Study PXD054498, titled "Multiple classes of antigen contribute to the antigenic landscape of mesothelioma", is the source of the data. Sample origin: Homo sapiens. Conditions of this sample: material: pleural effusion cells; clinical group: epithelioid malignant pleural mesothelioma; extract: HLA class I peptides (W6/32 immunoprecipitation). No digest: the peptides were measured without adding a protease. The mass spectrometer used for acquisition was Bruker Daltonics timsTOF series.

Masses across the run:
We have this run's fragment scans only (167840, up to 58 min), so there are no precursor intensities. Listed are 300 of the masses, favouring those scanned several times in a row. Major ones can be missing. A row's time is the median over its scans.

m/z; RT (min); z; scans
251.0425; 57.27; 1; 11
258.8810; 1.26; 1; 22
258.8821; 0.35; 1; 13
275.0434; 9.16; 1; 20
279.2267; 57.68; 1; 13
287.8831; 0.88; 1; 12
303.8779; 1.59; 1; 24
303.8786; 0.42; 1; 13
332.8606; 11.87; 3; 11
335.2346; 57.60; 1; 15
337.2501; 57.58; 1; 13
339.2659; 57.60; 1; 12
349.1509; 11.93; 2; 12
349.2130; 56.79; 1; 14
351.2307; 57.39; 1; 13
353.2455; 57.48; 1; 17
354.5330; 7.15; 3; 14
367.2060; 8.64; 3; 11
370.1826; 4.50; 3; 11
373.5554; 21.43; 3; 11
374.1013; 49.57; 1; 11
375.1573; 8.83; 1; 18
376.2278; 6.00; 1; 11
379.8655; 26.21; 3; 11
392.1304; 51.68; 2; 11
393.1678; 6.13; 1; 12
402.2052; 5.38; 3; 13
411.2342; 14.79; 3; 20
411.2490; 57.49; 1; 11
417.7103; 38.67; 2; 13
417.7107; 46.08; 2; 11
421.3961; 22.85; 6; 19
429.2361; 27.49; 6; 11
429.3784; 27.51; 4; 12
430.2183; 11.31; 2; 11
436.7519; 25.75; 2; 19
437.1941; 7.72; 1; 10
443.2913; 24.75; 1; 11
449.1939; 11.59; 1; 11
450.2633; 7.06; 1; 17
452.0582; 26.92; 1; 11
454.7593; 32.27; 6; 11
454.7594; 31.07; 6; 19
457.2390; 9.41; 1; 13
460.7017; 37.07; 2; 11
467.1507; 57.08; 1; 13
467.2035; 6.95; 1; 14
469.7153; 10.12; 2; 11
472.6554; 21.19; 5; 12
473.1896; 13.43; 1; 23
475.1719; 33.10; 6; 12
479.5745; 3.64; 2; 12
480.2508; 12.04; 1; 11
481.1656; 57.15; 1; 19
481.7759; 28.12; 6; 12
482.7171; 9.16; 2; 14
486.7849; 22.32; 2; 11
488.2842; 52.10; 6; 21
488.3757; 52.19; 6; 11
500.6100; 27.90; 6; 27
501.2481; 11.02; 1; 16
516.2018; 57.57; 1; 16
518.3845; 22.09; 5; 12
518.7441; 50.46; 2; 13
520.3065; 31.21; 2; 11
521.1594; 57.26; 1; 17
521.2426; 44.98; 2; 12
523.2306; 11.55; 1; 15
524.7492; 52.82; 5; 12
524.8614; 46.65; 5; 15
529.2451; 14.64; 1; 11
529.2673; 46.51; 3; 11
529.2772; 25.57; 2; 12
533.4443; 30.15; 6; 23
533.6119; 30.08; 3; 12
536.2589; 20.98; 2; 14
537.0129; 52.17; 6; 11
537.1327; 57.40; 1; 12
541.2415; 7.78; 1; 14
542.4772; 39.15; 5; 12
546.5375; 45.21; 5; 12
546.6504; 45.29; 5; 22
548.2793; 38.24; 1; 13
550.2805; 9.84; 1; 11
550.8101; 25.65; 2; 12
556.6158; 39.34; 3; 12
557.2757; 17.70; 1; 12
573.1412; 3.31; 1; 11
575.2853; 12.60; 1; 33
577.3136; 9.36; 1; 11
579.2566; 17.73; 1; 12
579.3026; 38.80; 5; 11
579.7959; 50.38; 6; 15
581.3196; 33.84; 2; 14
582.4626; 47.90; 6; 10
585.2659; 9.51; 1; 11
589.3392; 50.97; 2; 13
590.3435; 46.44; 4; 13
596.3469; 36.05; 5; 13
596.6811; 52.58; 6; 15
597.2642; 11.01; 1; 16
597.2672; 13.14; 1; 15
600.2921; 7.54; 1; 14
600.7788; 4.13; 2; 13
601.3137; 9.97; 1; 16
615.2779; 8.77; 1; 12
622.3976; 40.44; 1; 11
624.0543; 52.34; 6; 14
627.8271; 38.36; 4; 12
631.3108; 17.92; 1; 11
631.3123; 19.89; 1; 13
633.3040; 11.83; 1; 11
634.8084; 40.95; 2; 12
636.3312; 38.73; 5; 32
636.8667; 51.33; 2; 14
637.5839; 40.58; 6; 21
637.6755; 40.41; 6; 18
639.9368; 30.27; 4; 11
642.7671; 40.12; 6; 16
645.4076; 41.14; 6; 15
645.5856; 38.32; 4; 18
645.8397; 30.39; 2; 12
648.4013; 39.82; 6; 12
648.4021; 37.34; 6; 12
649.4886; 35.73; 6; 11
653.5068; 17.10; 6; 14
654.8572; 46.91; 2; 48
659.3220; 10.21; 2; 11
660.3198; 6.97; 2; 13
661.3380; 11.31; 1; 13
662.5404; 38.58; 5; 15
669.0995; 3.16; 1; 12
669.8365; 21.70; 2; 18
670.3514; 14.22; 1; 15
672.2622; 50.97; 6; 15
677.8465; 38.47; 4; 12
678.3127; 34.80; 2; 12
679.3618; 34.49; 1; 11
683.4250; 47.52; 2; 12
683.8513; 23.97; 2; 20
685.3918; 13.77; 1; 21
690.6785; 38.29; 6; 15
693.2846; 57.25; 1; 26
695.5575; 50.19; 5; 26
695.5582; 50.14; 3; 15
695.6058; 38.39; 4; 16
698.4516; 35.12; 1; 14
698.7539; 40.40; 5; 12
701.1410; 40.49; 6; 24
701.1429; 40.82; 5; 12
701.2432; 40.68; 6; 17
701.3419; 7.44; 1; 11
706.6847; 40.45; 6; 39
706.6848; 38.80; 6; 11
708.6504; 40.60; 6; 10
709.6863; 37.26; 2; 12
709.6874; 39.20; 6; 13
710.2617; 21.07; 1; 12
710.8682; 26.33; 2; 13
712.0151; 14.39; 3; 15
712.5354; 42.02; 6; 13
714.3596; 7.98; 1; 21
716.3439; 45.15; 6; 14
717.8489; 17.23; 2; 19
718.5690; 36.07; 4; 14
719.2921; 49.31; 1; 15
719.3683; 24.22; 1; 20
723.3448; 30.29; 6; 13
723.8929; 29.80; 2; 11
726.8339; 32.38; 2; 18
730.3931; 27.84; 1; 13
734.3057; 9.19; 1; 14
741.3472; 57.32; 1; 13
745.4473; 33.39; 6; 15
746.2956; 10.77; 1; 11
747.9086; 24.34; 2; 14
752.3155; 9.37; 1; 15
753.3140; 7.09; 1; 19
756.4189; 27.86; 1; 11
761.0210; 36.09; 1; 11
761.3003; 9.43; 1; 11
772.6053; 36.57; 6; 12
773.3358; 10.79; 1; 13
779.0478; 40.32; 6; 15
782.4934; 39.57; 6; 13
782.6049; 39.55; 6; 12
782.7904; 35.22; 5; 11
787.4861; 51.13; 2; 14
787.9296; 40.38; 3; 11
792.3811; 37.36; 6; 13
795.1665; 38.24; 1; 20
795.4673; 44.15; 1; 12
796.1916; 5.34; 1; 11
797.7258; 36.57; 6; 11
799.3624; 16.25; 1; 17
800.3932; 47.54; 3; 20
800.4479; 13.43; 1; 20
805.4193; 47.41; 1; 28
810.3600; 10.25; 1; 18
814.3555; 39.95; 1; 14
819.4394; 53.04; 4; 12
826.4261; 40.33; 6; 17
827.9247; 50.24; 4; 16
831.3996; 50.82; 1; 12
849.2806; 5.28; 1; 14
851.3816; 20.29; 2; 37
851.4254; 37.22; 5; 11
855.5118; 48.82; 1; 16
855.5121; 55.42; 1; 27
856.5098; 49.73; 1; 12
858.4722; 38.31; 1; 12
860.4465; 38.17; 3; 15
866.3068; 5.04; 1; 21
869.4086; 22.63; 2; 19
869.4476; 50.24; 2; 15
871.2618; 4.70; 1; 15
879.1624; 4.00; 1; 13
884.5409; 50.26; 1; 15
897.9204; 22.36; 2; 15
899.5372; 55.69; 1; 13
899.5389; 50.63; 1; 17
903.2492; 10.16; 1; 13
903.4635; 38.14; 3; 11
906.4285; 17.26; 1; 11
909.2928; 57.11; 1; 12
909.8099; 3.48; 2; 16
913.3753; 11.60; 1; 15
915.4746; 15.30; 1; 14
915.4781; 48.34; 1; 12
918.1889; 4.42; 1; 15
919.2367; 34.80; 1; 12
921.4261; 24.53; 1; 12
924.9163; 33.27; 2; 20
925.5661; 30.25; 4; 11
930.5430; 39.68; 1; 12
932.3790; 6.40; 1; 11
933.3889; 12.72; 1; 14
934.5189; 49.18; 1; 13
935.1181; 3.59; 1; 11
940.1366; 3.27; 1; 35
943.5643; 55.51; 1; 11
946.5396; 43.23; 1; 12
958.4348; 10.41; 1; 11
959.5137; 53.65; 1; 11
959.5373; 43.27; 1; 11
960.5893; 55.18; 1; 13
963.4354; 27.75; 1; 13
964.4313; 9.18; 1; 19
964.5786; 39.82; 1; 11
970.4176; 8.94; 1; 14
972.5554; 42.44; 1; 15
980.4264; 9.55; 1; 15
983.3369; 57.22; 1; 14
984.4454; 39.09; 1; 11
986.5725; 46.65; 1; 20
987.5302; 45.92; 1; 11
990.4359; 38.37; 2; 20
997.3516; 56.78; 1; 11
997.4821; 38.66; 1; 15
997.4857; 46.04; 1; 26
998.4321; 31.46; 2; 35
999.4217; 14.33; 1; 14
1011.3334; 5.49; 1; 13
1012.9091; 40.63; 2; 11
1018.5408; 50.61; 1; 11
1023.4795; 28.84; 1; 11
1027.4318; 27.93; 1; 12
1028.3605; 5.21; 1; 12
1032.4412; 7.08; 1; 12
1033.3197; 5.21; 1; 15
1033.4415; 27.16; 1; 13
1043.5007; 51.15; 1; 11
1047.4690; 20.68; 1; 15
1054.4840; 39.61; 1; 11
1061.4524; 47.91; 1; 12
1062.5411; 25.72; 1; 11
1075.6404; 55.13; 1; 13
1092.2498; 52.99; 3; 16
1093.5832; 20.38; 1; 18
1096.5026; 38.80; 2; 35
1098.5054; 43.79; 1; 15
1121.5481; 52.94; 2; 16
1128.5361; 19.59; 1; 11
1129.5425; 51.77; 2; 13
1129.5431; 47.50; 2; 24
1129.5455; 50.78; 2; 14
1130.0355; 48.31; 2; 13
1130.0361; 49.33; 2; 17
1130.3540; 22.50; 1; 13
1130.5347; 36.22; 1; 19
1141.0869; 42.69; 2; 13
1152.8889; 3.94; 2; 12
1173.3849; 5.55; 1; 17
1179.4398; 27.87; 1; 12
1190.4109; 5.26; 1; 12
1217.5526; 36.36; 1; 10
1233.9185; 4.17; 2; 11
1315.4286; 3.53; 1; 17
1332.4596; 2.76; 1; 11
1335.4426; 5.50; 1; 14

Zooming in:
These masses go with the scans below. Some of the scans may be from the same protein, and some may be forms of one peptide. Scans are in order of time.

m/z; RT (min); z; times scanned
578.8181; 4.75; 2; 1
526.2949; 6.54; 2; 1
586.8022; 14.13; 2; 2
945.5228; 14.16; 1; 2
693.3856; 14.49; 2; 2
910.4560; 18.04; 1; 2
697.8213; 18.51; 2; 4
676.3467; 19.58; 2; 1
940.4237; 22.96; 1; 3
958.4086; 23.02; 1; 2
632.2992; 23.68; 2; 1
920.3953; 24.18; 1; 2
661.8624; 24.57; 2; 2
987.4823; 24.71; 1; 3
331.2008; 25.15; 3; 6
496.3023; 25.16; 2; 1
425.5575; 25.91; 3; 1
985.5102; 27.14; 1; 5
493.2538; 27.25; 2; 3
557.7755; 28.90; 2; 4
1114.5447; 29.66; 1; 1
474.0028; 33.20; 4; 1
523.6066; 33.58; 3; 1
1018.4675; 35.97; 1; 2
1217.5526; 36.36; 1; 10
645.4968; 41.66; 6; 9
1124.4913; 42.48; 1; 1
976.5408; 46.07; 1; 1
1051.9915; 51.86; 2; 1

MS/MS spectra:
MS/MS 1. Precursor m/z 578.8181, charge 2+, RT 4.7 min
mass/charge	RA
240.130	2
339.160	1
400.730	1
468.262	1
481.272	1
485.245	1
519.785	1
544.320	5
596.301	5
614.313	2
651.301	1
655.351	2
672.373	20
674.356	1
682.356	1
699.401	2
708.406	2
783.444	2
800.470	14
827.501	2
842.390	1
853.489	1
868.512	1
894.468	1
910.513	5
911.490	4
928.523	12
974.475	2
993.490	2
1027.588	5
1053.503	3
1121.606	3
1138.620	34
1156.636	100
Assigned peaks:
y4 544.320
y5 +Q 672.373
y6 +K 800.470
y6++ 400.730
y7 +Q 928.523
y8 +V 1027.588
y5-NH3 655.351
y6-NH3 783.444
y7-NH3 911.490
b3-H2O 339.160
b5-NH3 596.301
b6-H2O 708.406
p 1156.636
Potential peptides:
- EVQKQLQQR - 99%
From: Nuclear receptor ROR-gamma (RORC, P51449)

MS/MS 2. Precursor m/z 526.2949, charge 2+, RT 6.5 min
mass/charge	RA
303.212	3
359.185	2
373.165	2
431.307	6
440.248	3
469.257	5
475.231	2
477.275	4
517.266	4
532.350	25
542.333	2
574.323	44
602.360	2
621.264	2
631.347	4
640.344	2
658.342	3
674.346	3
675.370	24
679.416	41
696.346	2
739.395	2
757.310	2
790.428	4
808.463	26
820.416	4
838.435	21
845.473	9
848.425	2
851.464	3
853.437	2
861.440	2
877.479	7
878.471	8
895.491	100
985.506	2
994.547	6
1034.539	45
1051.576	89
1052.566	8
Assigned peaks:
y2 +KR 303.212
y3 +K 431.307
y4 +T 532.350
y5 +F 679.416
y6 +E 808.463
y7 +S 895.491
y8 +V 994.547
b4 373.165
b6 +FT 621.264
b8 +KK 877.479
y6-H2O 790.428
y7-NH3 878.471
p 1051.576
p 13C 1052.566
Potential peptides:
- GVSEFTKKR - 99%
From: Cell division cycle 5-like protein (CDC5L, Q99459)
Likely co-fragmented peptide: DVYTPKSSR [z=2] - y4 477.275, y5 574.323, y6 675.370, y7 838.435

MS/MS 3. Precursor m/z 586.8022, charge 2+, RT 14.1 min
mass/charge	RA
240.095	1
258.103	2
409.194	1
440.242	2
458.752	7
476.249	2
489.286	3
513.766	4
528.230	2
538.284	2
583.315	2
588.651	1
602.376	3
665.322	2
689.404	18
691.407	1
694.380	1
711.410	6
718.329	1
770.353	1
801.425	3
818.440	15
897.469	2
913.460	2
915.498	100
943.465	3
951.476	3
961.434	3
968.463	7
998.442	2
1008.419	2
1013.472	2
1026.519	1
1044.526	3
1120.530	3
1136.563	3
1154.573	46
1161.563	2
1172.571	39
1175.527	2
Assigned peaks:
y3 +RKW 489.286
y4 +I 602.376
y5 +S 689.404
y6 +E 818.440
y7 +P 915.498
y8 +E 1044.526
b2 +QE 258.103
y6-NH3 801.425
y7-H2O 897.469
y8-H2O 1026.519
y8-H2O++ 513.766
b2-H2O 240.095
b8-NH3 951.476
b8-NH3++ 476.249
PESIR internal 583.315
PESIRK internal 711.410
Potential peptides:
- QEPESIRKW - 99%
From: Clathrin light chain B (CLTB, P09497)

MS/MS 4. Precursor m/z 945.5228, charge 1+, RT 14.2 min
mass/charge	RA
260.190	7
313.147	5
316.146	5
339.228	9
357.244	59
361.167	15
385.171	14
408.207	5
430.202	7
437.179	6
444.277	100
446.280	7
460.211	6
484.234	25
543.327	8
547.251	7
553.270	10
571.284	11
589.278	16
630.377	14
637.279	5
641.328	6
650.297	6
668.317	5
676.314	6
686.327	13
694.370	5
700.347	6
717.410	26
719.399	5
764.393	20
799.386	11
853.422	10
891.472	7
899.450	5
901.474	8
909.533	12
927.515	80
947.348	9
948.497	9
Assigned peaks:
y2 +LK 260.190
y3 +P 357.244
y4 +S 444.277
y6 +SV 630.377
y7 +S 717.410
b3 +EVS 316.146
b6 +SVS 589.278
b7 +P 686.327
b4-H2O 385.171
b5-H2O 484.234
b7-H2O 668.317
p-H2O 927.515
SSVS internal 361.167
Potential peptides:
- EVSSVSPLK - 99%
From: Serine/threonine-protein phosphatase 4 regulatory subunit 2 (PPP4R2, Q9NY27)

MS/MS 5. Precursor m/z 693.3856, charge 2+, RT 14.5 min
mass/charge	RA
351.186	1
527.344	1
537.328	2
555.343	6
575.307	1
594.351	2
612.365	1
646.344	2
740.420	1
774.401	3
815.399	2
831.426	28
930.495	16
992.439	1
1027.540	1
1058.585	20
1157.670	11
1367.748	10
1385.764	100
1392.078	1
Assigned peaks:
y5 575.307
y6 +A 646.344
y7 +Q 774.401
y8 +G 831.426
y9 +V 930.495
y10 +K 1058.585
y11 +V 1157.670
b5 555.343
b6 +G 612.365
b7 +Q 740.420
b10 +ASE 1027.540
b5-H2O 537.328
b6-H2O 594.351
a5 527.344
p 1385.764
Potential peptides:
- EVVKVGQASEIAR - 99%
From: Cell division cycle 5-like protein (CDC5L, Q99459)

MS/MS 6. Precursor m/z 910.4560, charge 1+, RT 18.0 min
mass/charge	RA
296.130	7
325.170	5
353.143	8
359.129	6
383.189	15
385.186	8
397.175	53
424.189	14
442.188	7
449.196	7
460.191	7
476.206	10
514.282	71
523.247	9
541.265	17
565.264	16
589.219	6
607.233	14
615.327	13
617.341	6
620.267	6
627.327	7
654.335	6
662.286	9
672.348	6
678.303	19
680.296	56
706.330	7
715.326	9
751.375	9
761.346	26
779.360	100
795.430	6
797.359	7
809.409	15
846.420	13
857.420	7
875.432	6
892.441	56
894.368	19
Assigned peaks:
y5 514.282
y6 +T 615.327
y7 +G 672.348
y8 +H 809.409
b3 +THG 296.130
b4 +T 397.175
b6 +PA 565.264
b7 +D 680.296
b8 +V 779.360
y7-H2O 654.335
b7-H2O 662.286
b8-H2O 761.346
a8 751.375
p-H2O 892.441
PADV internal 383.189
Potential peptides:
- THGTPADVL - 99%
From: Nuclear receptor corepressor 2 (NCOR2, Q9Y618)

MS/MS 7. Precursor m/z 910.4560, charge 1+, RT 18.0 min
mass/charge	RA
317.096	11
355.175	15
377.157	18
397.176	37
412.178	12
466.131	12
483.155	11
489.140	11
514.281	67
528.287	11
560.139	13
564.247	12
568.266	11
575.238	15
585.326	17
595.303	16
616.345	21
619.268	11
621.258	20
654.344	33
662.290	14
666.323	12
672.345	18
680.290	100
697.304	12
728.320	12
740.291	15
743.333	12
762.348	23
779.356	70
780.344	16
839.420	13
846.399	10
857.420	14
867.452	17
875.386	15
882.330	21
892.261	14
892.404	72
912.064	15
The same precursor as scan 6 and at about the same time. The peaks in common include scan 6's b4, b7, b8, y5 and y7.
Assigned peaks:
y5 514.281
y7 +GT 672.345
b4 397.176
b7 +PAD 680.290
b8 +V 779.356
Potential peptides:
- THGTPADVL - 99%
From: Nuclear receptor corepressor 2 (NCOR2, Q9Y618)

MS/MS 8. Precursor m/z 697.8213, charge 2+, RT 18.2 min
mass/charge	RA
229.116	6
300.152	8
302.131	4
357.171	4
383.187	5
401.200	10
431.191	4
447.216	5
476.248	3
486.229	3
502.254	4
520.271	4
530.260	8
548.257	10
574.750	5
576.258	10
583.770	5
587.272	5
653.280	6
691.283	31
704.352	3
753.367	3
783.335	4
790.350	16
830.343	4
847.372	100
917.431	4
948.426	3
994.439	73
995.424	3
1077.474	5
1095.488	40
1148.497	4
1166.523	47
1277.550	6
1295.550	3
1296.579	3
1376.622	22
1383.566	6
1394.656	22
Assigned peaks:
y6 847.372
y7 +F 994.439
y8 +T 1095.488
y9 +A 1166.523
y9++ 583.770
b2 +EV 229.116
b3 +A 300.152
b4 +T 401.200
y6-NH3 830.343
y8-H2O 1077.474
b4-H2O 383.187
b5-H2O 530.260
Potential peptides:
- EVATFYTMYNR - 90%
From: NADH dehydrogenase [ubiquinone] flavoprotein 2, mitochondrial (NDUFV2, P19404)

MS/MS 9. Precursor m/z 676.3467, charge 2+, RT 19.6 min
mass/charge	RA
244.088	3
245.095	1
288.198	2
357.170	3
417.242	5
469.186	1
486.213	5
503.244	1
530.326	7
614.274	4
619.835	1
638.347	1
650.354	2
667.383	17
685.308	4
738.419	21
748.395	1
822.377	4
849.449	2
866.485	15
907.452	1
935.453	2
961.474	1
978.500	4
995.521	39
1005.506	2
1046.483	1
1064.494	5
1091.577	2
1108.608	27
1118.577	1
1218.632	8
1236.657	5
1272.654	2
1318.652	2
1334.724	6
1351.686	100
Assigned peaks:
y2 +LR 288.198
y3 +E 417.242
y4 +L 530.326
y5 +H 667.383
y6 +A 738.419
y7 +Q 866.485
y8 +E 995.521
y9 +I 1108.608
y10 +Q 1236.657
b2 +DQ 244.088
b3 +I 357.170
b4 +E 486.213
b5 +Q 614.274
b6 +A 685.308
b7 +H 822.377
b8 +L 935.453
b9 +E 1064.494
y5-NH3 650.354
y7-NH3 849.449
y8-NH3 978.500
y9-NH3 1091.577
y10-H2O 1218.632
b4-NH3 469.186
b9-H2O 1046.483
a8 907.452
p 1351.686
Potential peptides:
- DQIEQAHLELR - 99%
From: Cell division cycle 5-like protein (CDC5L, Q99459)

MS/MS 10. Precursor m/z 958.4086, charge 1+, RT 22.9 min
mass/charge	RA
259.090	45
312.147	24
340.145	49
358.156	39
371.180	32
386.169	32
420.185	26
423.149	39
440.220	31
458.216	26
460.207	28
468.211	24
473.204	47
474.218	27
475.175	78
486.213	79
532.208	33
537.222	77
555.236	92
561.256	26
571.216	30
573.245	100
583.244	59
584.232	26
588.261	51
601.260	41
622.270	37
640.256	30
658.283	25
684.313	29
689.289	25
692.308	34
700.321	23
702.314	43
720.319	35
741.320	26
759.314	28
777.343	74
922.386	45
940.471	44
Assigned peaks:
y3 +FGY 386.169
y4 +S 473.204
y5 +Q 601.260
y6 +V 700.321
b2 +EE 259.090
b3 +V 358.156
b4 +Q 486.213
b5 +S 573.245
b6 +F 720.319
b7 +G 777.343
y5-H2O 583.244
y5-NH3 584.232
b4-H2O 468.211
b5-H2O 555.236
b6-H2O 702.314
b7-H2O 759.314
a4 458.216
QSFG internal 420.185
Potential peptides:
- EEVQSFGY - 99%
From: Collectin-12 (COLEC12, Q5KU26)

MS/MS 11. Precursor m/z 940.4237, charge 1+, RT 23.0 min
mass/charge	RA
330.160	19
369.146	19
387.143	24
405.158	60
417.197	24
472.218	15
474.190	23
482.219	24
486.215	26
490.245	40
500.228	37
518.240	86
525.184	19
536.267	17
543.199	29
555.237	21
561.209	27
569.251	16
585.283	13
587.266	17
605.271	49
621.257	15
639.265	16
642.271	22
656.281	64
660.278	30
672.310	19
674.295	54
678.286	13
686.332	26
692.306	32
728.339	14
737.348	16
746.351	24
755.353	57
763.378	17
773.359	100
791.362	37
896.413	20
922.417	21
Assigned peaks:
y5 536.267
b4 405.158
b5 +I 518.240
b6 +S 605.271
b7 +S 692.306
b8 +V 791.362
b4-H2O 387.143
b5-H2O 500.228
b6-H2O 587.266
b7-H2O 674.295
b8-H2O 773.359
a5 490.245
a8 763.378
p-H2O 922.417
SEI internal 330.160
SSEI internal 417.197
Potential peptides:
- TSSEISSVM - 95%
From: Serine/threonine-protein phosphatase 4 regulatory subunit 2 (PPP4R2, Q9NY27)

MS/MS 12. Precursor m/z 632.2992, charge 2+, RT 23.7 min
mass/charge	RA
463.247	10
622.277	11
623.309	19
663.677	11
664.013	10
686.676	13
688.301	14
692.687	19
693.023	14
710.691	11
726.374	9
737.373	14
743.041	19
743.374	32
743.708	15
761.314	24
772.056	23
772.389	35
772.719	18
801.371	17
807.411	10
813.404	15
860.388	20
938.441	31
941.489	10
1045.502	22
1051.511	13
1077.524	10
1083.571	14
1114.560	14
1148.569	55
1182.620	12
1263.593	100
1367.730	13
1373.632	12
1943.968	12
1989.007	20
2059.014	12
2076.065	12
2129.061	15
Assigned peaks:
y5 688.301
y6 +L 801.371
y7 +H 938.441
y8 +I 1051.511
y9 +P 1148.569
b4 463.247
p-H2O++ 623.309
p 1263.593
Potential peptides:
- DPIHLRCHSW - 99%
From: Low affinity immunoglobulin gamma Fc region receptor III-A (FCGR3A, P08637) (or a close relative)

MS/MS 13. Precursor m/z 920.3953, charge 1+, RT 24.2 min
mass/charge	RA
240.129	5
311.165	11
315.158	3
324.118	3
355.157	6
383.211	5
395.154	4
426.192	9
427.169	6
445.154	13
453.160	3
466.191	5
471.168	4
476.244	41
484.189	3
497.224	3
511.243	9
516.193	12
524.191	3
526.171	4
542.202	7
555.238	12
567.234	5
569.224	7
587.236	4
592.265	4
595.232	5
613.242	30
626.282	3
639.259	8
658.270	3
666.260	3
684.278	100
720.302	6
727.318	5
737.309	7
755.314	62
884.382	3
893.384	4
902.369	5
Assigned peaks:
y5 476.244
y7 +ED 720.302
b4 445.154
b5 +P 542.202
b6 +A 613.242
b7 +A 684.278
b8 +A 755.314
b5-H2O 524.191
b6-H2O 595.232
b7-H2O 666.260
b8-H2O 737.309
a8 727.318
p-H2O 902.369
PAA internal 240.129
PAAA internal 311.165
DPAA internal 355.157
EEDP internal 471.168
Potential peptides:
- AEEDPAAAF - 99%
From: Clathrin light chain B (CLTB, P09497)

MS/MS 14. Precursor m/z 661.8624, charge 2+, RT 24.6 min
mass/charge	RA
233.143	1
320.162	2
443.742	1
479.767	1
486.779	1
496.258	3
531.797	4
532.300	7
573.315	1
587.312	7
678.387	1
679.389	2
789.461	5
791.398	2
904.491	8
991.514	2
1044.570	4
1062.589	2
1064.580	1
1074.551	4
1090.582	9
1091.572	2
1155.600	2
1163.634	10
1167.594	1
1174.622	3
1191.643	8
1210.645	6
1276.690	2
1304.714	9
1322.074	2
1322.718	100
Assigned peaks:
y2 +TL 233.143
y7 791.398
b2 +YR 320.162
b4 +VL 532.300
b6 +EK 789.461
b7 +D 904.491
b8 +S 991.514
b8++ 496.258
b9 +V 1090.582
b10 +T 1191.643
b7-H2O++ 443.742
b10-NH3 1174.622
b10-H2O++ 587.312
a9 1062.589
a10 1163.634
p 1322.718
b9 13C 1091.572
Potential peptides:
- YRVLEKDSVTL - 99%
From: Low affinity immunoglobulin gamma Fc region receptor III-A (FCGR3A, P08637)

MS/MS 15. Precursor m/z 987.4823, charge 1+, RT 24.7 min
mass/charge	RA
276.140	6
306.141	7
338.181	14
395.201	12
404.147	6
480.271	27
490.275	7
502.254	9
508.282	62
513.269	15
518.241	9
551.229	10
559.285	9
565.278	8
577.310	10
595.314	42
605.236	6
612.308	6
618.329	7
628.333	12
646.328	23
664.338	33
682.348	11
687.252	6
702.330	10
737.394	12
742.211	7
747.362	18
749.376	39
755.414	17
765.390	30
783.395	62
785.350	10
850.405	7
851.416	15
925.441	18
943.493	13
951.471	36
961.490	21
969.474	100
Assigned peaks:
y2 +TW 306.141
y7 749.376
y8 +T 850.405
b3 +HTV 338.181
b4 +G 395.201
b5 +L 508.282
b6 +S 595.314
b7 +S 682.348
b8 +T 783.395
b5-H2O 490.275
b6-H2O 577.310
b7-H2O 664.338
b8-H2O 765.390
p-H2O 969.474
Potential peptides:
- HTVGLSSTW - 99%
From: 5' exonuclease Apollo (DCLRE1B, Q9H816)

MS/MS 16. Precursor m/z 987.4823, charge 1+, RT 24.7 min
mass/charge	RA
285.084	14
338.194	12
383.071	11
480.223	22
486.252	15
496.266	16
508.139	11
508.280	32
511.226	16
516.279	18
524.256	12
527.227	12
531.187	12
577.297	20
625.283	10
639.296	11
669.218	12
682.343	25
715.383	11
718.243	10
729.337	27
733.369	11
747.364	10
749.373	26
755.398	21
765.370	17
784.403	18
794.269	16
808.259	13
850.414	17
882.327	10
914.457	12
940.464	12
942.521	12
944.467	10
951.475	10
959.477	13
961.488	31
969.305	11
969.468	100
The same precursor as scan 15 and at about the same time. Recurring here: scan 15's b5, b7, y7 and y8.
Assigned peaks:
y7 749.373
y8 +T 850.414
b5 508.280
b7 +SS 682.343
b6-H2O 577.297
b8-H2O 765.370
p-H2O 969.468
Potential peptides:
- HTVGLSSTW - 90%
- HSLGLEQGF - 10%
From: 5' exonuclease Apollo (DCLRE1B, Q9H816)

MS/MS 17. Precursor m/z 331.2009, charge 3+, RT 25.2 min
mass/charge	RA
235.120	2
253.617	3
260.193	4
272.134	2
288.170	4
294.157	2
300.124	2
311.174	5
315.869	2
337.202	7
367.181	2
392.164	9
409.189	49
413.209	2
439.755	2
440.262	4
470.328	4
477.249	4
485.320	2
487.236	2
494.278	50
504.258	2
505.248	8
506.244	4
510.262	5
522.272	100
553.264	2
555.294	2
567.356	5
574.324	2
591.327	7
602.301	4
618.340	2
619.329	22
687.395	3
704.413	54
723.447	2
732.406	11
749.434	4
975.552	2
Assigned peaks:
y2 +KL 260.193
y4 +PI 470.328
b3 +HRD 409.189
b4 +L 522.272
b5 +P 619.329
b6 +I 732.406
b3-NH3 392.164
b4-H2O 504.258
b4-NH3 505.248
b5-NH3 602.301
a4 494.278
a5 591.327
a6 704.413
RD internal 272.134
b4-NH3 13C 506.244
Potential peptides:
- HRDLPIKL - 90%
From: Bifunctional glutamate/proline--tRNA ligase (EPRS1, P07814)

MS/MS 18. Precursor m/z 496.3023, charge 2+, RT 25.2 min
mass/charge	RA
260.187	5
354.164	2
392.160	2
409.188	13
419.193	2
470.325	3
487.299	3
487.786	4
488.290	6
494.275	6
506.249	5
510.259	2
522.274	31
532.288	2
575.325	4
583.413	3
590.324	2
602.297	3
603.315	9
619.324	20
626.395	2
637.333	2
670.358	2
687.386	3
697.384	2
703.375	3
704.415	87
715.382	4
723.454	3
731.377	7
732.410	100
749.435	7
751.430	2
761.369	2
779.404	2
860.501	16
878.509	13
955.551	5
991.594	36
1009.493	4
The same neutral mass as scan 17, in a different charge state and at about the same time. Shared peaks include that scan's b3, b4, b5, b6 and y4.
Assigned peaks:
y4 470.325
y5 +L 583.413
b3 +HRD 409.188
b4 +L 522.274
b5 +P 619.324
b6 +I 732.410
b7 +K 860.501
b3-NH3 392.160
b5-NH3 602.297
b6-NH3 715.382
a4 494.275
a6 704.415
p-H2O++ 487.299
p-NH3++ 487.786
p 991.594
Potential peptides:
- HRDLPIKL - 99%
From: Bifunctional glutamate/proline--tRNA ligase (EPRS1, P07814)

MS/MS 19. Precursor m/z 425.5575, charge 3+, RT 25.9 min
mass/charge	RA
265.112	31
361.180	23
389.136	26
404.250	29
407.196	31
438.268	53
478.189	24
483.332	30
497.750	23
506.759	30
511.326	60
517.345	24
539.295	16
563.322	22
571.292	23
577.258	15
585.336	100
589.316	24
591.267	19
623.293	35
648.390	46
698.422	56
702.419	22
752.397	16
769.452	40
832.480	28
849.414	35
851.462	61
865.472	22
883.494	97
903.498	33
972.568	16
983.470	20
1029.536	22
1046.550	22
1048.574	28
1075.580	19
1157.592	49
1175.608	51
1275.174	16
Assigned peaks:
y3 +KKY 438.268
y4 +F 585.336
y5 +L 698.422
y6 +A 769.452
y7 +N 883.494
y8 +Y 1046.550
y9 +E 1175.608
b5 577.258
y8-NH3 1029.536
y9-H2O 1157.592
b9-H2O 1075.580
EYNA internal 478.189
LFKK internal 517.345
Potential peptides:
- VEYNALFKKY - 99%
From: AP-1 complex subunit gamma-1 (AP1G1, O43747)

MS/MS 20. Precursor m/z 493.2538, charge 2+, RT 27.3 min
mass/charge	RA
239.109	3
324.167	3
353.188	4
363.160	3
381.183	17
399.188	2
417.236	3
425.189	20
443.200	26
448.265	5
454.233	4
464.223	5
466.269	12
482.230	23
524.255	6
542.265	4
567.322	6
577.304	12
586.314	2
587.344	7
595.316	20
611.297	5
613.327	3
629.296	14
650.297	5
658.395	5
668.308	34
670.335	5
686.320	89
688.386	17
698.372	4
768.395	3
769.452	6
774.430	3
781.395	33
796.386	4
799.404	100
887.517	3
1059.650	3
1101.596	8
Assigned peaks:
y3 +HTW 443.200
y4 +V 542.265
y5 +S 629.296
y6 +G 686.320
y7 +I 799.404
y3-H2O 425.189
y4-H2O 524.255
y5-H2O 611.297
y6-H2O 668.308
HT internal 239.109
SVH internal 324.167
GSVH internal 381.183
Potential peptides:
- SVIGSVHTW - 99%
From: Glypican-1 (GPC1, P35052)

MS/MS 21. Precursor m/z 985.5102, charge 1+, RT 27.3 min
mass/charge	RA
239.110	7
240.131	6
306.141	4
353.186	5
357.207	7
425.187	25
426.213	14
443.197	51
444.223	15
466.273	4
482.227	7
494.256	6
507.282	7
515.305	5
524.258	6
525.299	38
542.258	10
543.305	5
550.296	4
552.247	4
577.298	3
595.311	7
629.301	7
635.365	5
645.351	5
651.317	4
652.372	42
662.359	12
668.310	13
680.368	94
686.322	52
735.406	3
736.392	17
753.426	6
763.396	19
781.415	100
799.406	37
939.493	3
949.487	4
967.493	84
The same neutral mass as scan 20, at another charge and at about the same time. The peaks in common include that scan's y3, y4, y5, y6 and y7.
Assigned peaks:
y2 +TW 306.141
y3 +H 443.197
y4 +V 542.258
y5 +S 629.301
y6 +G 686.322
y7 +I 799.406
b4 357.207
b6 +SV 543.305
b7 +H 680.368
b8 +T 781.415
y3-H2O 425.187
y4-H2O 524.258
y6-H2O 668.310
b6-H2O 525.299
b7-H2O 662.359
b8-H2O 763.396
a7 652.372
a8 753.426
p-H2O 967.493
HT internal 239.110
Potential peptides:
- SVIGSVHTW - 99%
From: Glypican-1 (GPC1, P35052)

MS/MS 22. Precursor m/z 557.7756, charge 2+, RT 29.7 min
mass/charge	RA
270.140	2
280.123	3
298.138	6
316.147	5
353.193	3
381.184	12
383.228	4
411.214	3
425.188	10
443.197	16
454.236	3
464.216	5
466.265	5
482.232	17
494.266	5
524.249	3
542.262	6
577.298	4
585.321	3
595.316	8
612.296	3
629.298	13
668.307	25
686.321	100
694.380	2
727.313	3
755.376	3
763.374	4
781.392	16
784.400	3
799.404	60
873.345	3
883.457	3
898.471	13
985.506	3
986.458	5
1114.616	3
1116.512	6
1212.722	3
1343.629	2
Against scan 21, this peptide measures about 129.03 Da heavier. Shared peaks include that scan's y3, y4, y5, y6 and y7.
Assigned peaks:
y3 +HTW 443.197
y4 +V 542.262
y5 +S 629.298
y6 +G 686.321
y7 +I 799.404
y8 +V 898.471
y9 +S 985.506
b3 +ESV 316.147
y3-H2O 425.188
y4-H2O 524.249
y6-H2O 668.307
y7-H2O 781.392
b3-H2O 298.138
b4-H2O 411.214
GSVH internal 381.184
Potential peptides:
- ESVIGSVHTW - 99%
From: Glypican-1 (GPC1, P35052)

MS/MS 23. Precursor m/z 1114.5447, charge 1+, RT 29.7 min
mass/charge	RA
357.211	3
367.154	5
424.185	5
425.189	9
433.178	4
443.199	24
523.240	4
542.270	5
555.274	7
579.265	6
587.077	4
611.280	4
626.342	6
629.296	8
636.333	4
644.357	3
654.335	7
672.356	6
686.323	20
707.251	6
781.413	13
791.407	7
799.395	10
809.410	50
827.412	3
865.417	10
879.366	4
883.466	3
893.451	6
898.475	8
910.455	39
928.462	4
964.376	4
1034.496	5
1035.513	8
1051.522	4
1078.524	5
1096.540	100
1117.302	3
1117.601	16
Same neutral mass as scan 22, in a different charge state and at about the same time. Recurring here: scan 22's y3, y4, y5, y6, y7 and y8.
Assigned peaks:
y3 +HTW 443.199
y4 +V 542.270
y5 +S 629.296
y6 +G 686.323
y7 +I 799.395
y8 +V 898.475
b7 672.356
b8 +H 809.410
b9 +T 910.455
y3-H2O 425.189
y5-H2O 611.280
b6-H2O 555.274
b7-H2O 654.335
b8-H2O 791.407
a7 644.357
a8 781.413
p-H2O 1096.540
SVIG internal 357.211
Potential peptides:
- ESVIGSVHTW - 99%
From: Glypican-1 (GPC1, P35052)

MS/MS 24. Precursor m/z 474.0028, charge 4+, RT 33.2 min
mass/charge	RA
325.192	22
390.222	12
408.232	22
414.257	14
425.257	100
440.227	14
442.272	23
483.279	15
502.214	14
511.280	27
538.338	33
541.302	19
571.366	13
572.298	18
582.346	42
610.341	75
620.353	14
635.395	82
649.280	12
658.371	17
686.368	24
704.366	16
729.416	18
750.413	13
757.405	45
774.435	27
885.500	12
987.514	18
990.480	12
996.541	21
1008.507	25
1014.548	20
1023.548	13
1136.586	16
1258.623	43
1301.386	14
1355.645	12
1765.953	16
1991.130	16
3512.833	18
Assigned peaks:
y3 +HLR 425.257
y4 +I 538.338
y5 +P 635.395
y6 +D 750.413
y7++ +E 440.227
y8 +E 1008.507
y9 +K 1136.586
b3 +APR 325.192
b4 +W 511.280
b5 +V 610.341
b6 +F 757.405
b7 +K 885.500
b8 +E 1014.548
b9++ +E 572.298
b10 +D 1258.623
b11 +P 1355.645
y3-NH3 408.232
y8-H2O 990.480
b8-H2O 996.541
a4 483.279
a5 582.346
a6 729.416
KEED internal 502.214
PRWVF internal 686.368
Potential peptides:
- APRWVFKEEDPIHLR - 99%
From: Low affinity immunoglobulin gamma Fc region receptor III-A (FCGR3A, P08637) (or a close relative)

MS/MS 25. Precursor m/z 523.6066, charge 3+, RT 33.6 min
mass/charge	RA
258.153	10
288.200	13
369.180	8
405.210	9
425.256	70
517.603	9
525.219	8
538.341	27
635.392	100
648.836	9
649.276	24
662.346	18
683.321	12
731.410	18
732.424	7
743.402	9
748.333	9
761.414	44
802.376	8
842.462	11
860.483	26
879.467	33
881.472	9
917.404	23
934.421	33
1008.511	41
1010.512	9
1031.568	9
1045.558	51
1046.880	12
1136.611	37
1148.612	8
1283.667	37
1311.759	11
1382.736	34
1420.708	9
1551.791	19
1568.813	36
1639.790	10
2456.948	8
Against scan 24, the neutral mass is about 324.18 Da lighter. Shared peaks include that scan's y3, y4, y5, y8 and y9. Shifted by that mass: scan 24's b10 to 934.421 (b7 here).
Assigned peaks:
y2 +LR 288.200
y3 +H 425.256
y4 +I 538.341
y5 +P 635.392
y7 +ED 879.467
y8 +E 1008.511
y9 +K 1136.611
y10 +F 1283.667
y11 +V 1382.736
b7 934.421
y6-H2O 732.424
b6-NH3 802.376
b7-NH3 917.404
a2 258.153
p-H2O+++ 517.603
p 1568.813
FKE internal 405.210
Potential peptides:
- WVFKEEDPIHLR - 99%
From: Low affinity immunoglobulin gamma Fc region receptor III-A (FCGR3A, P08637) (or a close relative)

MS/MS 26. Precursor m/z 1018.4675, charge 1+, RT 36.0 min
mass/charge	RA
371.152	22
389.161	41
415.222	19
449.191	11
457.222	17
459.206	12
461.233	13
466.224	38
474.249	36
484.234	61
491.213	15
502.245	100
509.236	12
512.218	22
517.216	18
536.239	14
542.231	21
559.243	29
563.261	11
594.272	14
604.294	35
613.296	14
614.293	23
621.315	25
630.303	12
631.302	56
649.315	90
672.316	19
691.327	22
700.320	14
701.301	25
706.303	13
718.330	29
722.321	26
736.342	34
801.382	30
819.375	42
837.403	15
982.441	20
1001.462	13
Assigned peaks:
y4 517.216
y5 +L 630.303
b4 389.161
b5 +L 502.245
b6 +F 649.315
b7 +S 736.342
b8 +T 837.403
b4-H2O 371.152
b5-H2O 484.234
b6-H2O 631.302
b7-H2O 718.330
b8-H2O 819.375
a5 474.249
a6 621.315
AELF internal 461.233
Potential peptides:
- STAELFSTY - 98%
From: Diacylglycerol lipase-beta (DAGLB, Q8NCG7)

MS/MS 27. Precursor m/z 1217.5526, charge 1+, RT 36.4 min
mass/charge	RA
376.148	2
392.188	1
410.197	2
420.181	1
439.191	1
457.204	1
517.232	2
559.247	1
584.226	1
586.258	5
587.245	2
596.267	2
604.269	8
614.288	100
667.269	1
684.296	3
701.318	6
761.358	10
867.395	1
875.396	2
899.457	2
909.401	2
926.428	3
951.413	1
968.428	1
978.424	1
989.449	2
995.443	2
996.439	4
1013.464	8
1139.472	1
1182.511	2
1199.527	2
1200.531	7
Assigned peaks:
y3 +QSW 420.181
y4 +P 517.232
y5 +P 614.288
y6 +F 761.358
y7 +N 875.396
y8 +N 989.449
b4 457.204
b5 +F 604.269
b6 +P 701.318
b8 +PQ 926.428
b9 +S 1013.464
y5-H2O 596.267
b5-H2O 586.258
b5-NH3 587.245
b6-NH3 684.296
b8-NH3 909.401
b9-H2O 995.443
b9-NH3 996.439
p-H2O 1199.527
p-NH3 1200.531
PPQS internal 410.197
Potential peptides:
- EVNNFPPQSW - 99%
From: AP-1 complex subunit gamma-1 (AP1G1, O43747)

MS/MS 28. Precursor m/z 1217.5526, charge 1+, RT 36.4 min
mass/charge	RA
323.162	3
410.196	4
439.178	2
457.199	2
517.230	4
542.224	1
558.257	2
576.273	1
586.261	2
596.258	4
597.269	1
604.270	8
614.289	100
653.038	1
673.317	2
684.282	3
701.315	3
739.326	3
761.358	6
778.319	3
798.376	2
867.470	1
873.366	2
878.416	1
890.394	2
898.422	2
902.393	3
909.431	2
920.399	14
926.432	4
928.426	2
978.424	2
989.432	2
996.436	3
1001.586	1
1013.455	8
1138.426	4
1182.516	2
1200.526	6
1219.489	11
The same precursor as scan 27 and at about the same time. The peaks in common include that scan's b5, b6, b8, b9, y4, y5, y6 and y8.
Assigned peaks:
y4 517.230
y5 +P 614.289
y6 +F 761.358
y8 +NN 989.432
b4 457.199
b5 +F 604.270
b6 +P 701.315
b7 +P 798.376
b8 +Q 926.432
b9 +S 1013.455
y5-NH3 597.269
b5-H2O 586.261
b6-NH3 684.282
b9-NH3 996.436
a5 576.273
a6 673.317
a8 898.422
p-NH3 1200.526
PPQS internal 410.196
Potential peptides:
- EVNNFPPQSW - 99%
From: AP-1 complex subunit gamma-1 (AP1G1, O43747)

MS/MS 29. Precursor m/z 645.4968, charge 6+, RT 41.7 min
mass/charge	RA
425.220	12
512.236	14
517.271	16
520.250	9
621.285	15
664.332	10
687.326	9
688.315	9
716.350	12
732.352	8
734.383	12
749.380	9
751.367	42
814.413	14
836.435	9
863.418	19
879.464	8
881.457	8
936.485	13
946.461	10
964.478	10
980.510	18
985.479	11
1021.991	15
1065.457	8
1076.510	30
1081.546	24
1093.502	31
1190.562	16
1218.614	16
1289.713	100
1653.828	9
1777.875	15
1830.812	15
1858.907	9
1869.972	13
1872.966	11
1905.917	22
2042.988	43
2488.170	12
Assigned peaks: nothing assigned
Potential peptides: unassigned

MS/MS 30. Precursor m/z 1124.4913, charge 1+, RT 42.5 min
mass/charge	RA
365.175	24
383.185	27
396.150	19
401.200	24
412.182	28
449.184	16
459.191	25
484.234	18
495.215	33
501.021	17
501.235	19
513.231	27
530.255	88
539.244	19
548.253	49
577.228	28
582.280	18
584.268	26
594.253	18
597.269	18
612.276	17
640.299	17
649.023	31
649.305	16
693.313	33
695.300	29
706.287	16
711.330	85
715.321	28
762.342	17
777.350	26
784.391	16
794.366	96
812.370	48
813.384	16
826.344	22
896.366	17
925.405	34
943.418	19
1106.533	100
Relative to scan 8, the neutral mass is about 270.14 Da lighter. Shared peaks include scan 8's b4. Shifted by that mass: scan 8's y6 to 577.228 (y4 here), y9 to 896.366 (y7 here).
Assigned peaks:
y4 577.228
y7 +ATF 896.366
b4 401.200
b6 +FY 711.330
b7 +T 812.370
b8 +M 943.418
y3-H2O 396.150
y5-H2O 706.287
b4-H2O 383.185
b5-H2O 530.255
b6-H2O 693.313
b7-H2O 794.366
b8-H2O 925.405
a7 784.391
TFY internal 412.182
TFYT internal 513.231
b7 13C 813.384
Potential peptides:
- EVATFYTMY - 99%
From: NADH dehydrogenase [ubiquinone] flavoprotein 2, mitochondrial (NDUFV2, P19404)

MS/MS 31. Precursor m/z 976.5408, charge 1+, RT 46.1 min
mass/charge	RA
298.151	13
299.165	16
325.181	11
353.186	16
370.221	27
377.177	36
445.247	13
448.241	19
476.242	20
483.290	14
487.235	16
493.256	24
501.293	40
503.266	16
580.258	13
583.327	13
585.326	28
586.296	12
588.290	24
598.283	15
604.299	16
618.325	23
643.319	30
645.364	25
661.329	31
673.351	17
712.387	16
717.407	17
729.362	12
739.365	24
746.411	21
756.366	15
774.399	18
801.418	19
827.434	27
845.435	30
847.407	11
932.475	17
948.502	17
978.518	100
Assigned peaks:
y5 501.293
b3 +TQF 377.177
b4 +V 476.242
b5 +Q 604.299
b6 +G 661.329
b7 +L 774.399
b8 +A 845.435
y6-NH3 583.327
b5-H2O 586.296
b6-H2O 643.319
b8-H2O 827.434
a4 448.241
a7 746.411
QGL internal 299.165
Potential peptides:
- TQFVQGLAL - 99%
From: AP-1 complex subunit gamma-1 (AP1G1, O43747)

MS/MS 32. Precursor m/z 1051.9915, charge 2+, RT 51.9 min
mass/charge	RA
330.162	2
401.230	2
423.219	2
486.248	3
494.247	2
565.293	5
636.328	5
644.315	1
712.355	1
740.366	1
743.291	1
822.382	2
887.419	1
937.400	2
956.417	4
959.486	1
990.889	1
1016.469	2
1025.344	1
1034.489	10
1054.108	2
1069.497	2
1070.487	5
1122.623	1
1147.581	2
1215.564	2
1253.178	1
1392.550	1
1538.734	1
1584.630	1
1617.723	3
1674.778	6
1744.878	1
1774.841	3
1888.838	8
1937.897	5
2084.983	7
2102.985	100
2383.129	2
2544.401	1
Assigned peaks:
y3 +KEF 423.219
y4 +A 494.247
y5 +A 565.293
y6 +A 636.328
y9 +PDW 1034.489
y10 +L 1147.581
y14 1617.723
y15 +G 1674.778
y16++ +V 887.419
y17 +D 1888.838
b3 +TLD 330.162
b5 +VG 486.248
b7 +PE 712.355
b9 +DE 956.417
b10 +L 1069.497
b18 1937.897
y9-H2O 1016.469
p 2102.985
Potential peptides:
- TLDVGPEDELPDWAAAKEF - 99%
From: Phosphorylase b kinase gamma catalytic chain, liver/testis isoform (PHKG2, P15735)

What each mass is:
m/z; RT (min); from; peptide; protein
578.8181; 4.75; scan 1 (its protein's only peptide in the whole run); EVQKQLQQR; RORC (rests on one peptide)
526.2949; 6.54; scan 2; GVSEFTKKR; CDC5L
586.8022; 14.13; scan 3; QEPESIRKW; CLTB
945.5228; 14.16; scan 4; EVSSVSPLK; PPP4R2
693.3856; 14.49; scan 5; EVVKVGQASEIAR; CDC5L
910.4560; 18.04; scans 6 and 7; THGTPADVL; NCOR2
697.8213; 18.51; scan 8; EVATFYTMYNR; NDUFV2
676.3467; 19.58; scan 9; DQIEQAHLELR; CDC5L
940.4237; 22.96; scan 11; TSSEISSVM; PPP4R2
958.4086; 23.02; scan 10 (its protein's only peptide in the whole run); EEVQSFGY; COLEC12 (rests on one peptide)
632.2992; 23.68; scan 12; DPIHLRCHSW; FCGR3A (or a close relative)
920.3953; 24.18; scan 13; AEEDPAAAF; CLTB
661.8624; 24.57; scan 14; YRVLEKDSVTL; FCGR3A
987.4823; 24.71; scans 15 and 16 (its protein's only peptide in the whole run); HTVGLSSTW; DCLRE1B (rests on one peptide)
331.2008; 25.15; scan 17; HRDLPIKL; EPRS1
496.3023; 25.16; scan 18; HRDLPIKL; EPRS1
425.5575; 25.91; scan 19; VEYNALFKKY; AP1G1
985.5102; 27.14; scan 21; SVIGSVHTW; GPC1
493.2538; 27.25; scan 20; SVIGSVHTW; GPC1
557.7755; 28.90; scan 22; ESVIGSVHTW; GPC1
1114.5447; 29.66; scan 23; ESVIGSVHTW; GPC1
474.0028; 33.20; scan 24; APRWVFKEEDPIHLR; FCGR3A (or a close relative)
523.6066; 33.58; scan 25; WVFKEEDPIHLR; FCGR3A (or a close relative)
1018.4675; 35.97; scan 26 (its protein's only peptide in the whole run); STAELFSTY; DAGLB (rests on one peptide)
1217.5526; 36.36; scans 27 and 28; EVNNFPPQSW; AP1G1
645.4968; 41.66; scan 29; unlabelled; -
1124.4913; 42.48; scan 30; EVATFYTMY; NDUFV2
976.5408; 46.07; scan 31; TQFVQGLAL; AP1G1
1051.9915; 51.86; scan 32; TLDVGPEDELPDWAAAKEF; PHKG2

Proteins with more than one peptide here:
- Scans 2, 5 and 9: 3 peptides of Cell division cycle 5-like protein (CDC5L, Q99459). These scans cover residues 284-292, 309-321 and 740-750 of its 802 residues.
- Scans 3 and 13: 2 peptides of Clathrin light chain B (CLTB, P09497). These scans cover residues 19-27 and 98-106 of its 229 residues.
- Scans 4 and 11: 2 peptides of Serine/threonine-protein phosphatase 4 regulatory subunit 2 (PPP4R2, Q9NY27). These scans cover residues 221-229 and 264-272 of its 417 residues.
- Scans 8 and 30: 2 peptides of NADH dehydrogenase [ubiquinone] flavoprotein 2, mitochondrial (NDUFV2, P19404). These scans cover residues 114-124 of its 249 residues.
- Scans 12, 14, 24 and 25: 4 peptides of Low affinity immunoglobulin gamma Fc region receptor III-A (FCGR3A, P08637). These scans cover residues 35-45 and 113-131 of its 254 residues. 3 of the peptides could also come from a close relative.
- Scans 19, 27, 28 and 31: 3 peptides of AP-1 complex subunit gamma-1 (AP1G1, O43747). These scans cover residues 115-123, 564-573 and 812-821 of its 822 residues.
- Scans 20, 21, 22 and 23: 2 peptides of Glypican-1 (GPC1, P35052). These scans cover residues 311-320 of its 558 residues.